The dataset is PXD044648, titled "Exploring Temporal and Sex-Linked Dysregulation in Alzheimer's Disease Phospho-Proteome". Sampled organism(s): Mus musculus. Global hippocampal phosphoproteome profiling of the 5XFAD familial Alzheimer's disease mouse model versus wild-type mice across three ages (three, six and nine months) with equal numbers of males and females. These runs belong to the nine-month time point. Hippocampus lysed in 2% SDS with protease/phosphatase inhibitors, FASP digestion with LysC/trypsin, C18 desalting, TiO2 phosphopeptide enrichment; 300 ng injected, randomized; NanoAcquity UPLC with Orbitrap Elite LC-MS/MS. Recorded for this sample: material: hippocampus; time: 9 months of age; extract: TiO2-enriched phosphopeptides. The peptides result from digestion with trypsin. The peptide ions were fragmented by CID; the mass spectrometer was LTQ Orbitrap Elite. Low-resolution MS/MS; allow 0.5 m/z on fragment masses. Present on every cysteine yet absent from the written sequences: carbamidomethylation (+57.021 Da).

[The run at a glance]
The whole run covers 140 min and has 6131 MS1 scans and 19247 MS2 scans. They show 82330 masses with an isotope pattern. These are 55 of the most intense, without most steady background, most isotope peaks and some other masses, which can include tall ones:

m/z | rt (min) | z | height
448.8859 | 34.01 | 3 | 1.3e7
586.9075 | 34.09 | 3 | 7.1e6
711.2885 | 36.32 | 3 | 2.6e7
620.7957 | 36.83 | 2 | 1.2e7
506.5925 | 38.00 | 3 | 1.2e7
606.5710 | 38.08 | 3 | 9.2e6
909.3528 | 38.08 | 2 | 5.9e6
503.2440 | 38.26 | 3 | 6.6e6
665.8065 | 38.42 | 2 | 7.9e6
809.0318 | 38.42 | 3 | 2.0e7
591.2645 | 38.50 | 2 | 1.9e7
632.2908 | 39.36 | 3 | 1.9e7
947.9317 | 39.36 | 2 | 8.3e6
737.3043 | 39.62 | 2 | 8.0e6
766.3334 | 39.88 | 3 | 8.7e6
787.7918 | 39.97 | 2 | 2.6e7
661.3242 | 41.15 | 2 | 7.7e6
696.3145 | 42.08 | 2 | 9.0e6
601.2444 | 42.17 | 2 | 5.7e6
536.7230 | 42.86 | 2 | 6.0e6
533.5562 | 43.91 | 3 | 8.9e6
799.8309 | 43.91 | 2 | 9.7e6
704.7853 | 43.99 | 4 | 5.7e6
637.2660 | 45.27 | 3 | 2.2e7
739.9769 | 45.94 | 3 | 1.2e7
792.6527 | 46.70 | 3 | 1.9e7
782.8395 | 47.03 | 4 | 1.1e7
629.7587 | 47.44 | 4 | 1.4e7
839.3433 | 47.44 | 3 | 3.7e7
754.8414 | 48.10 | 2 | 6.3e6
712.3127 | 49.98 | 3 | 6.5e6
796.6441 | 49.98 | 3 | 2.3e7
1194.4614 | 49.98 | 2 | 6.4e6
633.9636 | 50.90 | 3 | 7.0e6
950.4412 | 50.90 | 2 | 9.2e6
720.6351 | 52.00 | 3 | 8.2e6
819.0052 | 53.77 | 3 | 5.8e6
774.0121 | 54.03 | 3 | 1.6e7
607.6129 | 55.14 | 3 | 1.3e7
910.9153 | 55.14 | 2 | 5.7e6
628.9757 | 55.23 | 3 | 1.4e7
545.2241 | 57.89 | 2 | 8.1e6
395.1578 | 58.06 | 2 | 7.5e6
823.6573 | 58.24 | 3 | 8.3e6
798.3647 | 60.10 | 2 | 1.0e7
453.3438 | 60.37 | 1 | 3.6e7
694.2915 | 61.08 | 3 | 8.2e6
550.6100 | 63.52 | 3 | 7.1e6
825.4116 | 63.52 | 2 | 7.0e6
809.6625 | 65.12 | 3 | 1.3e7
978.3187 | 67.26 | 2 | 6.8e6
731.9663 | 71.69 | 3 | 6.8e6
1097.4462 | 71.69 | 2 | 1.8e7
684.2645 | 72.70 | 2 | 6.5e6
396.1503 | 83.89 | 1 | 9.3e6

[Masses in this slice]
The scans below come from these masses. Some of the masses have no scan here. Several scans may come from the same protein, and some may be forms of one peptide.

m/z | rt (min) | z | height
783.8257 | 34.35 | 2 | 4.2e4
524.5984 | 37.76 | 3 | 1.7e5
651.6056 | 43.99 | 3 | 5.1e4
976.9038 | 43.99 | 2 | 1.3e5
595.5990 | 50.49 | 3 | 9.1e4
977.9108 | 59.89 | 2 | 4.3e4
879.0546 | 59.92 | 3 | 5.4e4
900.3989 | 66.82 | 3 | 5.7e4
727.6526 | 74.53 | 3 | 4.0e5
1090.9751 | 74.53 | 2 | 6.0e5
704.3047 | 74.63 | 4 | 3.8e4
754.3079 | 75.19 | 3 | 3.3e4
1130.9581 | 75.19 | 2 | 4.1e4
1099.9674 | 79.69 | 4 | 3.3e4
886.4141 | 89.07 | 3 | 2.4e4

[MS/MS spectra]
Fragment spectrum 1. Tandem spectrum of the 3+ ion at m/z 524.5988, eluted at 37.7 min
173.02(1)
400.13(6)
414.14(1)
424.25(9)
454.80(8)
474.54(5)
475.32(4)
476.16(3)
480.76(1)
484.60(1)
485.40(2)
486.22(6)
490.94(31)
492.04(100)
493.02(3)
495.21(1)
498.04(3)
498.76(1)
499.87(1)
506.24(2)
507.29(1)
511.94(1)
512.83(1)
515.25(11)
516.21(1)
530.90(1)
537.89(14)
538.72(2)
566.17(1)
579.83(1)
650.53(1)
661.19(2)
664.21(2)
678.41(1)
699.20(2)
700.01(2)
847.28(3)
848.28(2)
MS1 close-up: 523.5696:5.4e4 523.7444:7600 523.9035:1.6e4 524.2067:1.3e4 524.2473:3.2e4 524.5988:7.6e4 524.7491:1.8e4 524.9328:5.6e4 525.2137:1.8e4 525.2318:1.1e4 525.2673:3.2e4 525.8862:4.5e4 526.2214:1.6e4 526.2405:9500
First choice: RQEPLRQPS(ph)PQR
Conf.: fairly confident
Protein: Neuroligin-3 (Nlgn3, Q8BYM5)
Assignments: 400.13: y3 | 664.21: y5 | 474.54: y7^2 | 454.80: b7^2 | 537.89: b9-98^2 | 424.25: b10^3 or y10-18^3 | 492.04: precursor-98^3

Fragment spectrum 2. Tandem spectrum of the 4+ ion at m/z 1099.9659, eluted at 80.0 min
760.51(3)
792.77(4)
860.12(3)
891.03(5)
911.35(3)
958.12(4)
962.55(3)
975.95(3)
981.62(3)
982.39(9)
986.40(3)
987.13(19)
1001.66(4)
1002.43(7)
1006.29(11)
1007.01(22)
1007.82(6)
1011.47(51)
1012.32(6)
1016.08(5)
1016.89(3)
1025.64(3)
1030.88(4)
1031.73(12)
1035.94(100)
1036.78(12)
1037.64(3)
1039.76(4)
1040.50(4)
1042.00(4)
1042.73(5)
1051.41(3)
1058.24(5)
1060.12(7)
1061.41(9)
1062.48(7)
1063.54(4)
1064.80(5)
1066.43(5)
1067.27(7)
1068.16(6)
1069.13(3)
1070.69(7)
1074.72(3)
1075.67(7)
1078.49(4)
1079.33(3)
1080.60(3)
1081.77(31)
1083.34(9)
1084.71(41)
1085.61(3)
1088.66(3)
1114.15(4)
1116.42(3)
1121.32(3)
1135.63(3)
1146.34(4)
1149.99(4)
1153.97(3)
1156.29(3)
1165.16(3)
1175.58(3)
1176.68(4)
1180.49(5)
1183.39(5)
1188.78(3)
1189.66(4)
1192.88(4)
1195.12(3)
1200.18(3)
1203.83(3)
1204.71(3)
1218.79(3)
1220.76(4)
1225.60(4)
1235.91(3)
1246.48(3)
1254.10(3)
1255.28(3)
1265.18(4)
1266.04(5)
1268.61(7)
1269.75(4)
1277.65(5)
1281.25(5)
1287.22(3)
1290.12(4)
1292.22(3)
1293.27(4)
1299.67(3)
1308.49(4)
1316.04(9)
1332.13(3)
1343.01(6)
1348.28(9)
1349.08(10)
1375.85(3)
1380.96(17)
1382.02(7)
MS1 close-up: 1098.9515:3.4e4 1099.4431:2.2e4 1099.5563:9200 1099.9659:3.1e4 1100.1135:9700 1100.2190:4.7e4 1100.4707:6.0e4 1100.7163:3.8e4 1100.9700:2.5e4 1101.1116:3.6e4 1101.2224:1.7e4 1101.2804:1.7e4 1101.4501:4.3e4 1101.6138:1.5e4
First choice: not identified

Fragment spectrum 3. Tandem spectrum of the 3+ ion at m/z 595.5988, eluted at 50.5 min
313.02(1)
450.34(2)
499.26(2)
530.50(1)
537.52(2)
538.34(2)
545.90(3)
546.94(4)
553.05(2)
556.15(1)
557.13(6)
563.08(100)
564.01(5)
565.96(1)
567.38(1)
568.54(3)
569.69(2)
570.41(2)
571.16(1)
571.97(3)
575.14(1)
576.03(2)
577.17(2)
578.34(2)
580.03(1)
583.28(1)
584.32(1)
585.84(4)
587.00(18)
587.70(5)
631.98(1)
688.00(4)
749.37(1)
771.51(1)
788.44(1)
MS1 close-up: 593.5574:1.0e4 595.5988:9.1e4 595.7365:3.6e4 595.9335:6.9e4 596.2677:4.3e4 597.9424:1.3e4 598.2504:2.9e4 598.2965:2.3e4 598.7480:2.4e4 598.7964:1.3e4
First choice: RSS(ph)GREEDEEELLR
Conf.: tentative
Competing matches: RS(ph)SGREEDEEELLR (tentative)
The site of the modification is ambiguous.
Protein: Actin-binding LIM protein 1 (Ablim1, Q8K4G5)
Assignments (top candidate): 688.00: y11^2 | 563.08: precursor-98^3

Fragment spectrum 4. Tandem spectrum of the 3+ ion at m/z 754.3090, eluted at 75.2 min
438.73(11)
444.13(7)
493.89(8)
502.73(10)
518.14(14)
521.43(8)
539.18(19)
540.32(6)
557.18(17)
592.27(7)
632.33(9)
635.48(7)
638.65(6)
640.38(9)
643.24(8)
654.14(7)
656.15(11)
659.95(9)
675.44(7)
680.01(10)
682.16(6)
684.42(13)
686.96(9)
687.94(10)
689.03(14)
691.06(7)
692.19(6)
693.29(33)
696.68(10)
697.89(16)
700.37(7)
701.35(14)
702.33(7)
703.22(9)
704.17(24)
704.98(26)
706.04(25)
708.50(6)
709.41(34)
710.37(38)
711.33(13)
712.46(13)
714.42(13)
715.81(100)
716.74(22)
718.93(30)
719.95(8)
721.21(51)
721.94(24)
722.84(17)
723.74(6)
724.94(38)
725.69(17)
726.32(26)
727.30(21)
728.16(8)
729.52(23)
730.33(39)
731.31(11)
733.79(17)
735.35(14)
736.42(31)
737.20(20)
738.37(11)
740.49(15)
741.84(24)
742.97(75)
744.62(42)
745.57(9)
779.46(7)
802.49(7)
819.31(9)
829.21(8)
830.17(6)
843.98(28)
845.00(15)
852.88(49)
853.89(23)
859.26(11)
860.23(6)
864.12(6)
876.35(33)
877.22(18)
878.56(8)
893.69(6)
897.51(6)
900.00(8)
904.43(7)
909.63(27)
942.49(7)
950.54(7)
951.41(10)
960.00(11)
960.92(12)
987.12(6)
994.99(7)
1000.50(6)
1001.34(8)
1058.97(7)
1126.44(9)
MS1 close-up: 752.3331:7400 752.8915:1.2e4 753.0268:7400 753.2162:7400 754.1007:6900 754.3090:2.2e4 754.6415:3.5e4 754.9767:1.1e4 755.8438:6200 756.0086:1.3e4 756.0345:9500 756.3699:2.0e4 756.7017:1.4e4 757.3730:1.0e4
First choice: DNLTLWTS(ph)DMQGDGEEQNK
Conf.: fairly confident
Competing matches: DNLTLWT(ph)SDMQGDGEEQNK (doubtful)
The site of the modification is ambiguous.
Protein: 14-3-3 protein epsilon (Ywhae, P62259)
Assignments (top candidate): 518.14: y4 | 704.17: y6 | 819.31: y7 | 876.35: y8 | 502.73: y9^2 | 709.41: y12^2 | 852.88: y14^2 | 960.00: y16^2 | 444.13: b4 | 557.18: b5 | 742.97: b6 | 693.29: b11^2 | 730.33: b13-98^2 | 877.22: y8 M+1

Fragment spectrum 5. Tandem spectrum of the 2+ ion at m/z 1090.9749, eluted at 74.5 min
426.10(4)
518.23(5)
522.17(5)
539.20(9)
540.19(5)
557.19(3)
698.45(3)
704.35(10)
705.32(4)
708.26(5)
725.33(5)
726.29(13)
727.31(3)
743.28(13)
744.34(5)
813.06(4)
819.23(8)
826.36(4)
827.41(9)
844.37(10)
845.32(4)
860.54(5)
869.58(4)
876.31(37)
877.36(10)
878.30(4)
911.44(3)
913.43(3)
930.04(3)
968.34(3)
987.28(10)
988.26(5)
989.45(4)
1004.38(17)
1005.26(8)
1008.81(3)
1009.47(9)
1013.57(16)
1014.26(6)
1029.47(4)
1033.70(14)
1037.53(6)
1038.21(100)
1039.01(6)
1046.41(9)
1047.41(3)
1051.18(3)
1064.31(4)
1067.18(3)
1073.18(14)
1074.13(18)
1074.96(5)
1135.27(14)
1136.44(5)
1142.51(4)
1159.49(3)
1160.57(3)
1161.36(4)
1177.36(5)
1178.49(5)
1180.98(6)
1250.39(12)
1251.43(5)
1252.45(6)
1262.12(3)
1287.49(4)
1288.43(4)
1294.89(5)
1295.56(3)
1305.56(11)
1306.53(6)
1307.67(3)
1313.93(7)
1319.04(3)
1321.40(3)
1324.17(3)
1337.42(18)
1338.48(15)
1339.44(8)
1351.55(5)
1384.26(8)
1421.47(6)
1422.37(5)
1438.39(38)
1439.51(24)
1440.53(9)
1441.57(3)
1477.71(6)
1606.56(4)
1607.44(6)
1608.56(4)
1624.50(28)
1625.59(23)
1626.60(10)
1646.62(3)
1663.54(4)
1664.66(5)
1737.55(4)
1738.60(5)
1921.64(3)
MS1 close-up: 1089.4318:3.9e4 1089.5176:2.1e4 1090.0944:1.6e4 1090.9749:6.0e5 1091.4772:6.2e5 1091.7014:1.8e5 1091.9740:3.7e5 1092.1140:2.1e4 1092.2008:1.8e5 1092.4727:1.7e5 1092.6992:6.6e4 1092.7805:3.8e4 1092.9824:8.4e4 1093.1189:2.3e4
Against scan 4, this peptide measures about 79.97 Da lighter. Recurring here: that scan's b5, b6, y4, y6, y7 and y8.
First choice: DNLTLWTSDMQGDGEEQNK
Conf.: confident
Protein: 14-3-3 protein epsilon (Ywhae, P62259)
Assignments: 518.23: y4 | 704.35: y6 | 819.23: y7 | 876.31: y8 | 1004.38: y9 | 1135.27: y10 | 1250.39: y11 | 1337.42: y12 | 1438.39: y13 | 1624.50: y14 | 1033.70: y18^2 | 557.19: b5 | 743.28: b6 | 844.37: b7 | 1046.41: b9 | 1177.36: b10 | 1305.56: b11 | 1663.54: b15 | 987.28: y9-17 | 1421.47: y13-17 | 1606.56: y14-18 | 426.10: b4-18 | 539.20: b5-18 | 725.33: b6-18 | 726.29: b6-17 | 826.36: b7-18 | 827.41: b7-17 | 913.43: b8-18 | 1029.47: b9-17 | 1159.49: b10-18 | 1287.49: b11-18 | 1288.43: b11-17 | 1646.62: b15-17 | 705.32: y6 M+1 | 727.31: b6-17 M+1 | 744.34: b6 M+1 | 845.32: b7 M+1 | 877.36: y8 M+1 | 988.26: y9-17 M+1 | 1005.26: y9 M+1 | 1047.41: b9 M+1 | 1136.44: y10 M+1 | 1251.43: y11 M+1 | 1306.53: b11 M+1 | 1338.48: y12 M+1 | 1422.37: y13-17 M+1 | 1439.51: y13 M+1 | 1625.59: y14 M+1 | 1664.66: b15 M+1

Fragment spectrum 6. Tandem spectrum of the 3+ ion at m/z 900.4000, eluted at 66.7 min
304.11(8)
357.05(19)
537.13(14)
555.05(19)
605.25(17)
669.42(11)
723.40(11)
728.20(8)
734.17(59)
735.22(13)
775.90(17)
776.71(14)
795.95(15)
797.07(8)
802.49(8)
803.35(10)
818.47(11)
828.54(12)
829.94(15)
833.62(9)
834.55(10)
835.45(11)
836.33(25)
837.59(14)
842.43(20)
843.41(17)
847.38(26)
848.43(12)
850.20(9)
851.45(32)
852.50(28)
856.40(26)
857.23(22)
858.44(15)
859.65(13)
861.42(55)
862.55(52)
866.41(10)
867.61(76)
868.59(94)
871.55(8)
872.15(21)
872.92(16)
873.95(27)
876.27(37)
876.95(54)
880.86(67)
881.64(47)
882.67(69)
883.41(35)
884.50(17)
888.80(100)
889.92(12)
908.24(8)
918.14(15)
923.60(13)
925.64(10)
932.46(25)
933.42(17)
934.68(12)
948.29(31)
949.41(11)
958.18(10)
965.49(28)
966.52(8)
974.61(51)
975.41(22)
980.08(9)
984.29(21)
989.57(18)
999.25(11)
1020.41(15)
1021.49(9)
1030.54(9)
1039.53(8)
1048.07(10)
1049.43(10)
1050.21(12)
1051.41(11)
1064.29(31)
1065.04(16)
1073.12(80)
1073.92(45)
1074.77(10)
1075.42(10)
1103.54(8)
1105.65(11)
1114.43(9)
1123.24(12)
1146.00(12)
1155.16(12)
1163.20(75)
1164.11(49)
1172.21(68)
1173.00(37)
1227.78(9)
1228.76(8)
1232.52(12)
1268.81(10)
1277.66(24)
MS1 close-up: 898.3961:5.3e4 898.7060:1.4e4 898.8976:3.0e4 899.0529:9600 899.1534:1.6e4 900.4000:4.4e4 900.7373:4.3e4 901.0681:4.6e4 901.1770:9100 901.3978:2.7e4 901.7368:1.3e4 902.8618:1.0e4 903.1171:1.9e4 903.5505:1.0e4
First choice: ENIPTPALES(ph)TESSNTTIEDEDVK
Conf.: leaning
Competing matches: ENIPTPALEST(ph)ESSNTTIEDEDVK (doubtful); ENIPTPALESTES(ph)SNTTIEDEDVK (doubtful)
The site of the modification is ambiguous.
Protein: Calcium/calmodulin-dependent protein kinase II, delta (Camk2d, F6RWZ9)
Assignments (top candidate): 605.25: y5 | 734.17: y6 | 847.38: y7 | 948.29: y8 | 1049.43: y9 | 1163.20: y10 | 669.42: y12^2 | 932.46: y16^2 | 1073.12: y19^2 | 1172.21: y21^2 | 357.05: b3 | 555.05: b5 | 836.33: b8 | 965.49: b9 | 876.27: b16^2 | 1048.07: b19^2 | 1105.65: b20^2 | 883.41: y16-98^2 | 537.13: b5-18 | 1114.43: b10-18 or y20-18^2 | 735.22: y6 M+1 | 848.43: y7 M+1 | 949.41: y8 M+1 | 966.52: b9 M+1 | 1164.11: y10 M+1

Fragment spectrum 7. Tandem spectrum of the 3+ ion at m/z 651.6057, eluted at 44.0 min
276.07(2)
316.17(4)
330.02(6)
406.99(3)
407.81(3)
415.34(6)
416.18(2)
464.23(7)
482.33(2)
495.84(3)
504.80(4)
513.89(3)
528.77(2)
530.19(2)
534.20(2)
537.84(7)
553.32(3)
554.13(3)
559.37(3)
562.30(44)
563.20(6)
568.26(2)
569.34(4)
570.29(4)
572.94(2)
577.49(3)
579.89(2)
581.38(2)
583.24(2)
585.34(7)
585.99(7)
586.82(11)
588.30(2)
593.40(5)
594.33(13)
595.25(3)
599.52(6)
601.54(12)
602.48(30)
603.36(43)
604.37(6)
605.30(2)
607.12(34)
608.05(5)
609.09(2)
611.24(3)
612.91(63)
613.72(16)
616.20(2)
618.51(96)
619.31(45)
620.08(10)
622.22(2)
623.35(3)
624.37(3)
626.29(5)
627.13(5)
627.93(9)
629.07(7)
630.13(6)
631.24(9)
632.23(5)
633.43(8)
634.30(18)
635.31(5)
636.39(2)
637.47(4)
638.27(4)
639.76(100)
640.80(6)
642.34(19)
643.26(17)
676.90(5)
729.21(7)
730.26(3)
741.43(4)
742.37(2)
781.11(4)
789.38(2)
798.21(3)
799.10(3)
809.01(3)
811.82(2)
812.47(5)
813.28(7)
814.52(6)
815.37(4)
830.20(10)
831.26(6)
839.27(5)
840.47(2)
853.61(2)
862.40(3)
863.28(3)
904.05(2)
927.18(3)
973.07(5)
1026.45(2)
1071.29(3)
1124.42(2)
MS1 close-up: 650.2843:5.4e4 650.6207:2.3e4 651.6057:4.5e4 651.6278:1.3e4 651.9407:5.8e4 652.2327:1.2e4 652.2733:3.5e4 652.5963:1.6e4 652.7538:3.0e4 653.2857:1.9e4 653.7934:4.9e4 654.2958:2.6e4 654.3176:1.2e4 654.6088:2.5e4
First choice: EVENEQTPVS(ph)EPEEEK
Conf.: confident
Protein: Band 4.1-like protein 2 (Epb41l2, O70318)
Assignments: 276.07: y2 | 534.20: y4 | 631.24: y5 | 562.30: y9^2 | 729.21: b6 | 830.20: b7 | 627.93: y11-98^2 | 612.91: y10^2 or b11-98^2 | 618.51: precursor-98^3 | 632.23: y5 M+1 | 730.26: b6 M+1 | 831.26: b7 M+1

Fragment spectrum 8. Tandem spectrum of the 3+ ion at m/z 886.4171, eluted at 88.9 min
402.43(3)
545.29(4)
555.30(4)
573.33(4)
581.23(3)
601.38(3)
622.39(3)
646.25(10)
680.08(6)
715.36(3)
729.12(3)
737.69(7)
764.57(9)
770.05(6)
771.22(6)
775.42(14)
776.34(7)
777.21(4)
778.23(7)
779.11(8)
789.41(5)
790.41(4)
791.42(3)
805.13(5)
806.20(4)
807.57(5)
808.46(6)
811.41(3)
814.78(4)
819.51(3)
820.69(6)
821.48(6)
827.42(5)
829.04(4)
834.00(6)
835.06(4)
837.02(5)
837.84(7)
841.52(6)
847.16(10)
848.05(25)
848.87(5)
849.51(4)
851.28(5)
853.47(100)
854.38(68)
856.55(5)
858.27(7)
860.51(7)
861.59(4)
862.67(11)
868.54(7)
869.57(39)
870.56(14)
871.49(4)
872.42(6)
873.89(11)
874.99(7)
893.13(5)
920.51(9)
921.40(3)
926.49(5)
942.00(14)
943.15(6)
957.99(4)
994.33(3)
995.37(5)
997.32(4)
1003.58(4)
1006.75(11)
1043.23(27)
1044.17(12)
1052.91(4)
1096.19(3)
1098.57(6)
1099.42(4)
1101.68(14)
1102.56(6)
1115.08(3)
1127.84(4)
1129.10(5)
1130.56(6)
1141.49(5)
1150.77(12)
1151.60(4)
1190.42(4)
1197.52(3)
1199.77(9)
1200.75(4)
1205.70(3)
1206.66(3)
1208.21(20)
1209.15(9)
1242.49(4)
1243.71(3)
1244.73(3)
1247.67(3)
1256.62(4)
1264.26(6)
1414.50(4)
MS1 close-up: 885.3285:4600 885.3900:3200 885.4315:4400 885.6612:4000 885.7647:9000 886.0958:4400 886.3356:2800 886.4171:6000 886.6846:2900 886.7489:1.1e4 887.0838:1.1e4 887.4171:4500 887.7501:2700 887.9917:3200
First choice: IEDSQPHIPLIDDT(ph)DLEEDAALK
Conf.: confident
Protein: Plasma membrane calcium-transporting ATPase 2 (Atp2b2, Q9R0K7)
Assignments: 402.43: y4 | 646.25: y6 | 775.42: y7 | 1003.58: y9 | 1414.50: y12 | 764.57: y13^2 | 869.57: y15^2 | 1043.23: y18^2 | 1208.21: y21^2 | 573.33: b5 | 920.51: b8 | 1130.56: b10 | 942.00: b16^2 | 1006.75: b17^2 | 1199.77: b21^2 | 1101.68: y20-98^2 | 779.11: b14-98^2 | 893.13: b16-98^2 | 1115.08: b20-98^2 | 1150.77: y20^2 or b21-98^2 | 853.47: precursor-98^3 | 776.34: y7 M+1 | 921.40: b8 M+1

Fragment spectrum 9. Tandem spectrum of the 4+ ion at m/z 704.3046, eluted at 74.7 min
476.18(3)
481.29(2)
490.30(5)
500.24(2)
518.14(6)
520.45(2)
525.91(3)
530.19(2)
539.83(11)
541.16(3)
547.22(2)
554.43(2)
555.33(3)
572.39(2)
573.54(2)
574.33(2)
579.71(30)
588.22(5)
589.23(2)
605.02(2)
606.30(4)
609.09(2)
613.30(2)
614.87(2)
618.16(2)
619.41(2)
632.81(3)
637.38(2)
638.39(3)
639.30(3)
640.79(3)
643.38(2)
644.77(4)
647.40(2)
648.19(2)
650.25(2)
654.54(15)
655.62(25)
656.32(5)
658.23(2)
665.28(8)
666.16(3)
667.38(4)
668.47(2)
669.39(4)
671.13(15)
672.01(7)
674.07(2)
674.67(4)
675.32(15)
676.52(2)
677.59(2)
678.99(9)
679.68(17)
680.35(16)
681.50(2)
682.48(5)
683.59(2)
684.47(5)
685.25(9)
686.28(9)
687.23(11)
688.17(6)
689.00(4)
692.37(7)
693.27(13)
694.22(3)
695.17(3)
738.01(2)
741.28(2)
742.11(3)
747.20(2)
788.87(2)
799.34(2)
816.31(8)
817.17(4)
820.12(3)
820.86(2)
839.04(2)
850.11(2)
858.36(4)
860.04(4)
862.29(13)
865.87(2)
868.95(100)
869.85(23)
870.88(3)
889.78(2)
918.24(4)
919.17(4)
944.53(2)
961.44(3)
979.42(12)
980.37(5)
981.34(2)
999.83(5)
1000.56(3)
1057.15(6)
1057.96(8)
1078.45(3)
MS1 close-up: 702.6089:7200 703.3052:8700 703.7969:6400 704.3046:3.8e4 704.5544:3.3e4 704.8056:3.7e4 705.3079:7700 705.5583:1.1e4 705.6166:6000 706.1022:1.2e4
First choice: EFGDTGEGWKTVEMS(ph)PAYTEEELK selected as M+1
Conf.: leaning
Competing matches: EFGDT(ph)GEGWKTVEMSPAYTEEELK selected as M+1 (doubtful)
The site of the modification is ambiguous.
Protein: Nucleobindin-1 (Nucb1, Q02819)
Assignments (top candidate): 979.42: b9 | 654.54: b12^2 | 868.95: y15-98^2 | 579.71: y15-98^3 | 679.68: precursor-98^4 | 980.37: b9 M+1

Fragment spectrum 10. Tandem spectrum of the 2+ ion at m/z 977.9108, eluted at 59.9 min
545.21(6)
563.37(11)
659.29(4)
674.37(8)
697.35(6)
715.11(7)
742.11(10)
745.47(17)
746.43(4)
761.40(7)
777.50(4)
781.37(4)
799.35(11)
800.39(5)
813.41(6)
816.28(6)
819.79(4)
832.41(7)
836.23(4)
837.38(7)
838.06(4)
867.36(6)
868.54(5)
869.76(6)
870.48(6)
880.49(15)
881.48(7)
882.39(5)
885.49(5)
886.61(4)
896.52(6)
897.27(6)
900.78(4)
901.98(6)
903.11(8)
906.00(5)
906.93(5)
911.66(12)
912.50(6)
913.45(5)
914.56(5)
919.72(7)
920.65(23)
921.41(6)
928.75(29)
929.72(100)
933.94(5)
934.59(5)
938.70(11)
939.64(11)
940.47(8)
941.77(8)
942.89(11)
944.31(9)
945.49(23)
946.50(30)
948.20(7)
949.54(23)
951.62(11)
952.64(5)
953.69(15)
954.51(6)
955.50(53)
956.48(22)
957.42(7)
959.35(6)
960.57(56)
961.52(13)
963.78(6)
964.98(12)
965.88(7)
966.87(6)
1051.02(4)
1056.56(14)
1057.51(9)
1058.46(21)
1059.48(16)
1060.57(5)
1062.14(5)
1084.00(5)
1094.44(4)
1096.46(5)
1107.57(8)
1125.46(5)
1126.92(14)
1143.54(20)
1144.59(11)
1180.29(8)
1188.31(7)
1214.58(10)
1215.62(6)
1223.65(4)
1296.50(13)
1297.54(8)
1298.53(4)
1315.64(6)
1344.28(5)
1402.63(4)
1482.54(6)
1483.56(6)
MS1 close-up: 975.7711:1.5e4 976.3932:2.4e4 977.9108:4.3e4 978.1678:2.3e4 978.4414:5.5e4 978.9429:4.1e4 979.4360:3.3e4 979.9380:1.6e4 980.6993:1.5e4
First choice: SEGGAAWGT(ph)PEASQEELR
Conf.: fairly confident
Protein: Striated muscle-specific serine/threonine-protein kinase (Speg, Q62407)
Assignments: 674.37: y5 | 761.40: y6 | 832.41: y7 | 1058.46: y9 | 1296.50: y11 | 1482.54: y12 | 742.11: y12^2 | 659.29: b7 | 944.31: y8-17 | 799.35: b9-98 | 896.52: b10-98 | 1096.46: b12-98 | 928.75: precursor-98^2 | 800.39: b9-98 M+1 | 1059.48: y9 M+1 | 1297.54: y11 M+1 | 1483.56: y12 M+1

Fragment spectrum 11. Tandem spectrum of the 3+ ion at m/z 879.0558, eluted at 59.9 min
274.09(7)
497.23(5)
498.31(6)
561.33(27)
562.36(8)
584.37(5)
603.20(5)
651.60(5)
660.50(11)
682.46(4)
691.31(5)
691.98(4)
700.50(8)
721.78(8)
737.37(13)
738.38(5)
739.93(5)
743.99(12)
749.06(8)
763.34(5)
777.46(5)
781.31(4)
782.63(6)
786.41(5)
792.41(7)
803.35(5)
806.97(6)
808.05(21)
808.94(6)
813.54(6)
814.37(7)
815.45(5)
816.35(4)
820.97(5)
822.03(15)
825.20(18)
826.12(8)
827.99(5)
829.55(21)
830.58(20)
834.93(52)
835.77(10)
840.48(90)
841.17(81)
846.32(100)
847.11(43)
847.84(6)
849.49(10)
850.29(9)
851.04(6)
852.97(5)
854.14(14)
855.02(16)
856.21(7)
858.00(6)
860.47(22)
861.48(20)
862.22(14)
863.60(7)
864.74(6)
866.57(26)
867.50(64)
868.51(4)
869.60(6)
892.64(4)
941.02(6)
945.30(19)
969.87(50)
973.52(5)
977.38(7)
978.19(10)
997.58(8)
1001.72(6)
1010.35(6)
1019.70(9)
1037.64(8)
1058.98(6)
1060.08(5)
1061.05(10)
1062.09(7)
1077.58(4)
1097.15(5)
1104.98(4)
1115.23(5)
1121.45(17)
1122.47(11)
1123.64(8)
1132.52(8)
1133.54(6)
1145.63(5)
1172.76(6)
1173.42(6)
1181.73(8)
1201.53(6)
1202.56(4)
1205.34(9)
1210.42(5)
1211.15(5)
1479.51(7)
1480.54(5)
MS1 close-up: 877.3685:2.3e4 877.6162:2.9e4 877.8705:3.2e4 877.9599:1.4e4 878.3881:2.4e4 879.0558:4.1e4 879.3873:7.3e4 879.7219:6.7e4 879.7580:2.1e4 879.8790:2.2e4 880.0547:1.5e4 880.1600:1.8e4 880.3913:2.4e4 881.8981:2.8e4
First choice: QSLGES(ph)PRTLS(ph)PTPSAEGYQDVR
Conf.: leaning
Competing matches: QSLGES(ph)PRTLSPT(ph)PSAEGYQDVR (doubtful)
The site of the modification is ambiguous.
Protein: Actin-binding LIM protein 1 (Ablim1, Q8K4G5)
Assignments (top candidate): 274.09: y2 | 737.37: y6 | 866.57: y7 | 1121.45: y10 | 561.33: y10^2 | 660.50: y12^2 | 743.99: y13^2 | 851.04: y15^2 | 1061.05: y18^2 | 1104.98: y20-98^2 | 1205.34: y22-98^2 | 497.23: b5-18 | 498.31: b5-17 | 584.37: b6-98 | 749.06: b13-18^2 | 841.17: b15-18^2 | 969.87: b18-18^2 or b18-17^2 | 846.32: precursor-98^3 | 738.38: y6 M+1 | 1122.47: y10 M+1

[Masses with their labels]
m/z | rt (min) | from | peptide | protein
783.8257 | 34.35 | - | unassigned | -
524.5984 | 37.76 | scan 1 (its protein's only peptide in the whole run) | RQEPLRQPS(ph)PQR | Nlgn3 (rests on one peptide)
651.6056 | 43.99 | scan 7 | EVENEQTPVS(ph)EPEEEK | Epb41l2
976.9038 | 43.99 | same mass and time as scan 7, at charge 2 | EVENEQTPVS(ph)EPEEEK | Epb41l2
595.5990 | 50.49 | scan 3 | RSS(ph)GREEDEEELLR (site uncertain) | Ablim1
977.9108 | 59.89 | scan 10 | SEGGAAWGT(ph)PEASQEELR | Speg
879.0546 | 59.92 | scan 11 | QSLGES(ph)PRTLS(ph)PTPSAEGYQDVR (site uncertain) | Ablim1
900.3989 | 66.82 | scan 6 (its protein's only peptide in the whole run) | ENIPTPALES(ph)TESSNTTIEDEDVK (site uncertain) | Camk2d (rests on one peptide)
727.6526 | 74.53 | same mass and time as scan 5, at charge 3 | DNLTLWTSDMQGDGEEQNK | Ywhae
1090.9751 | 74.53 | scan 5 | DNLTLWTSDMQGDGEEQNK | Ywhae
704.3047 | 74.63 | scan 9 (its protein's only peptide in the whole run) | EFGDTGEGWKTVEMS(ph)PAYTEEELK selected as M+1 (site uncertain) | Nucb1 (rests on one peptide)
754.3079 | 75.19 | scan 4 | DNLTLWTS(ph)DMQGDGEEQNK (site uncertain) | Ywhae
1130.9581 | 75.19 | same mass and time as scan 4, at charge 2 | DNLTLWTS(ph)DMQGDGEEQNK (site uncertain) | Ywhae
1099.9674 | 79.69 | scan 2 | unassigned | -
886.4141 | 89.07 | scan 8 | IEDSQPHIPLIDDT(ph)DLEEDAALK | Atp2b2

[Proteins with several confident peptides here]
- Scans 3 and 11: 2 peptides of Actin-binding LIM protein 1 (Ablim1, Q8K4G5). These scans cover residues 465-487 and 669-682 of its 861 residues.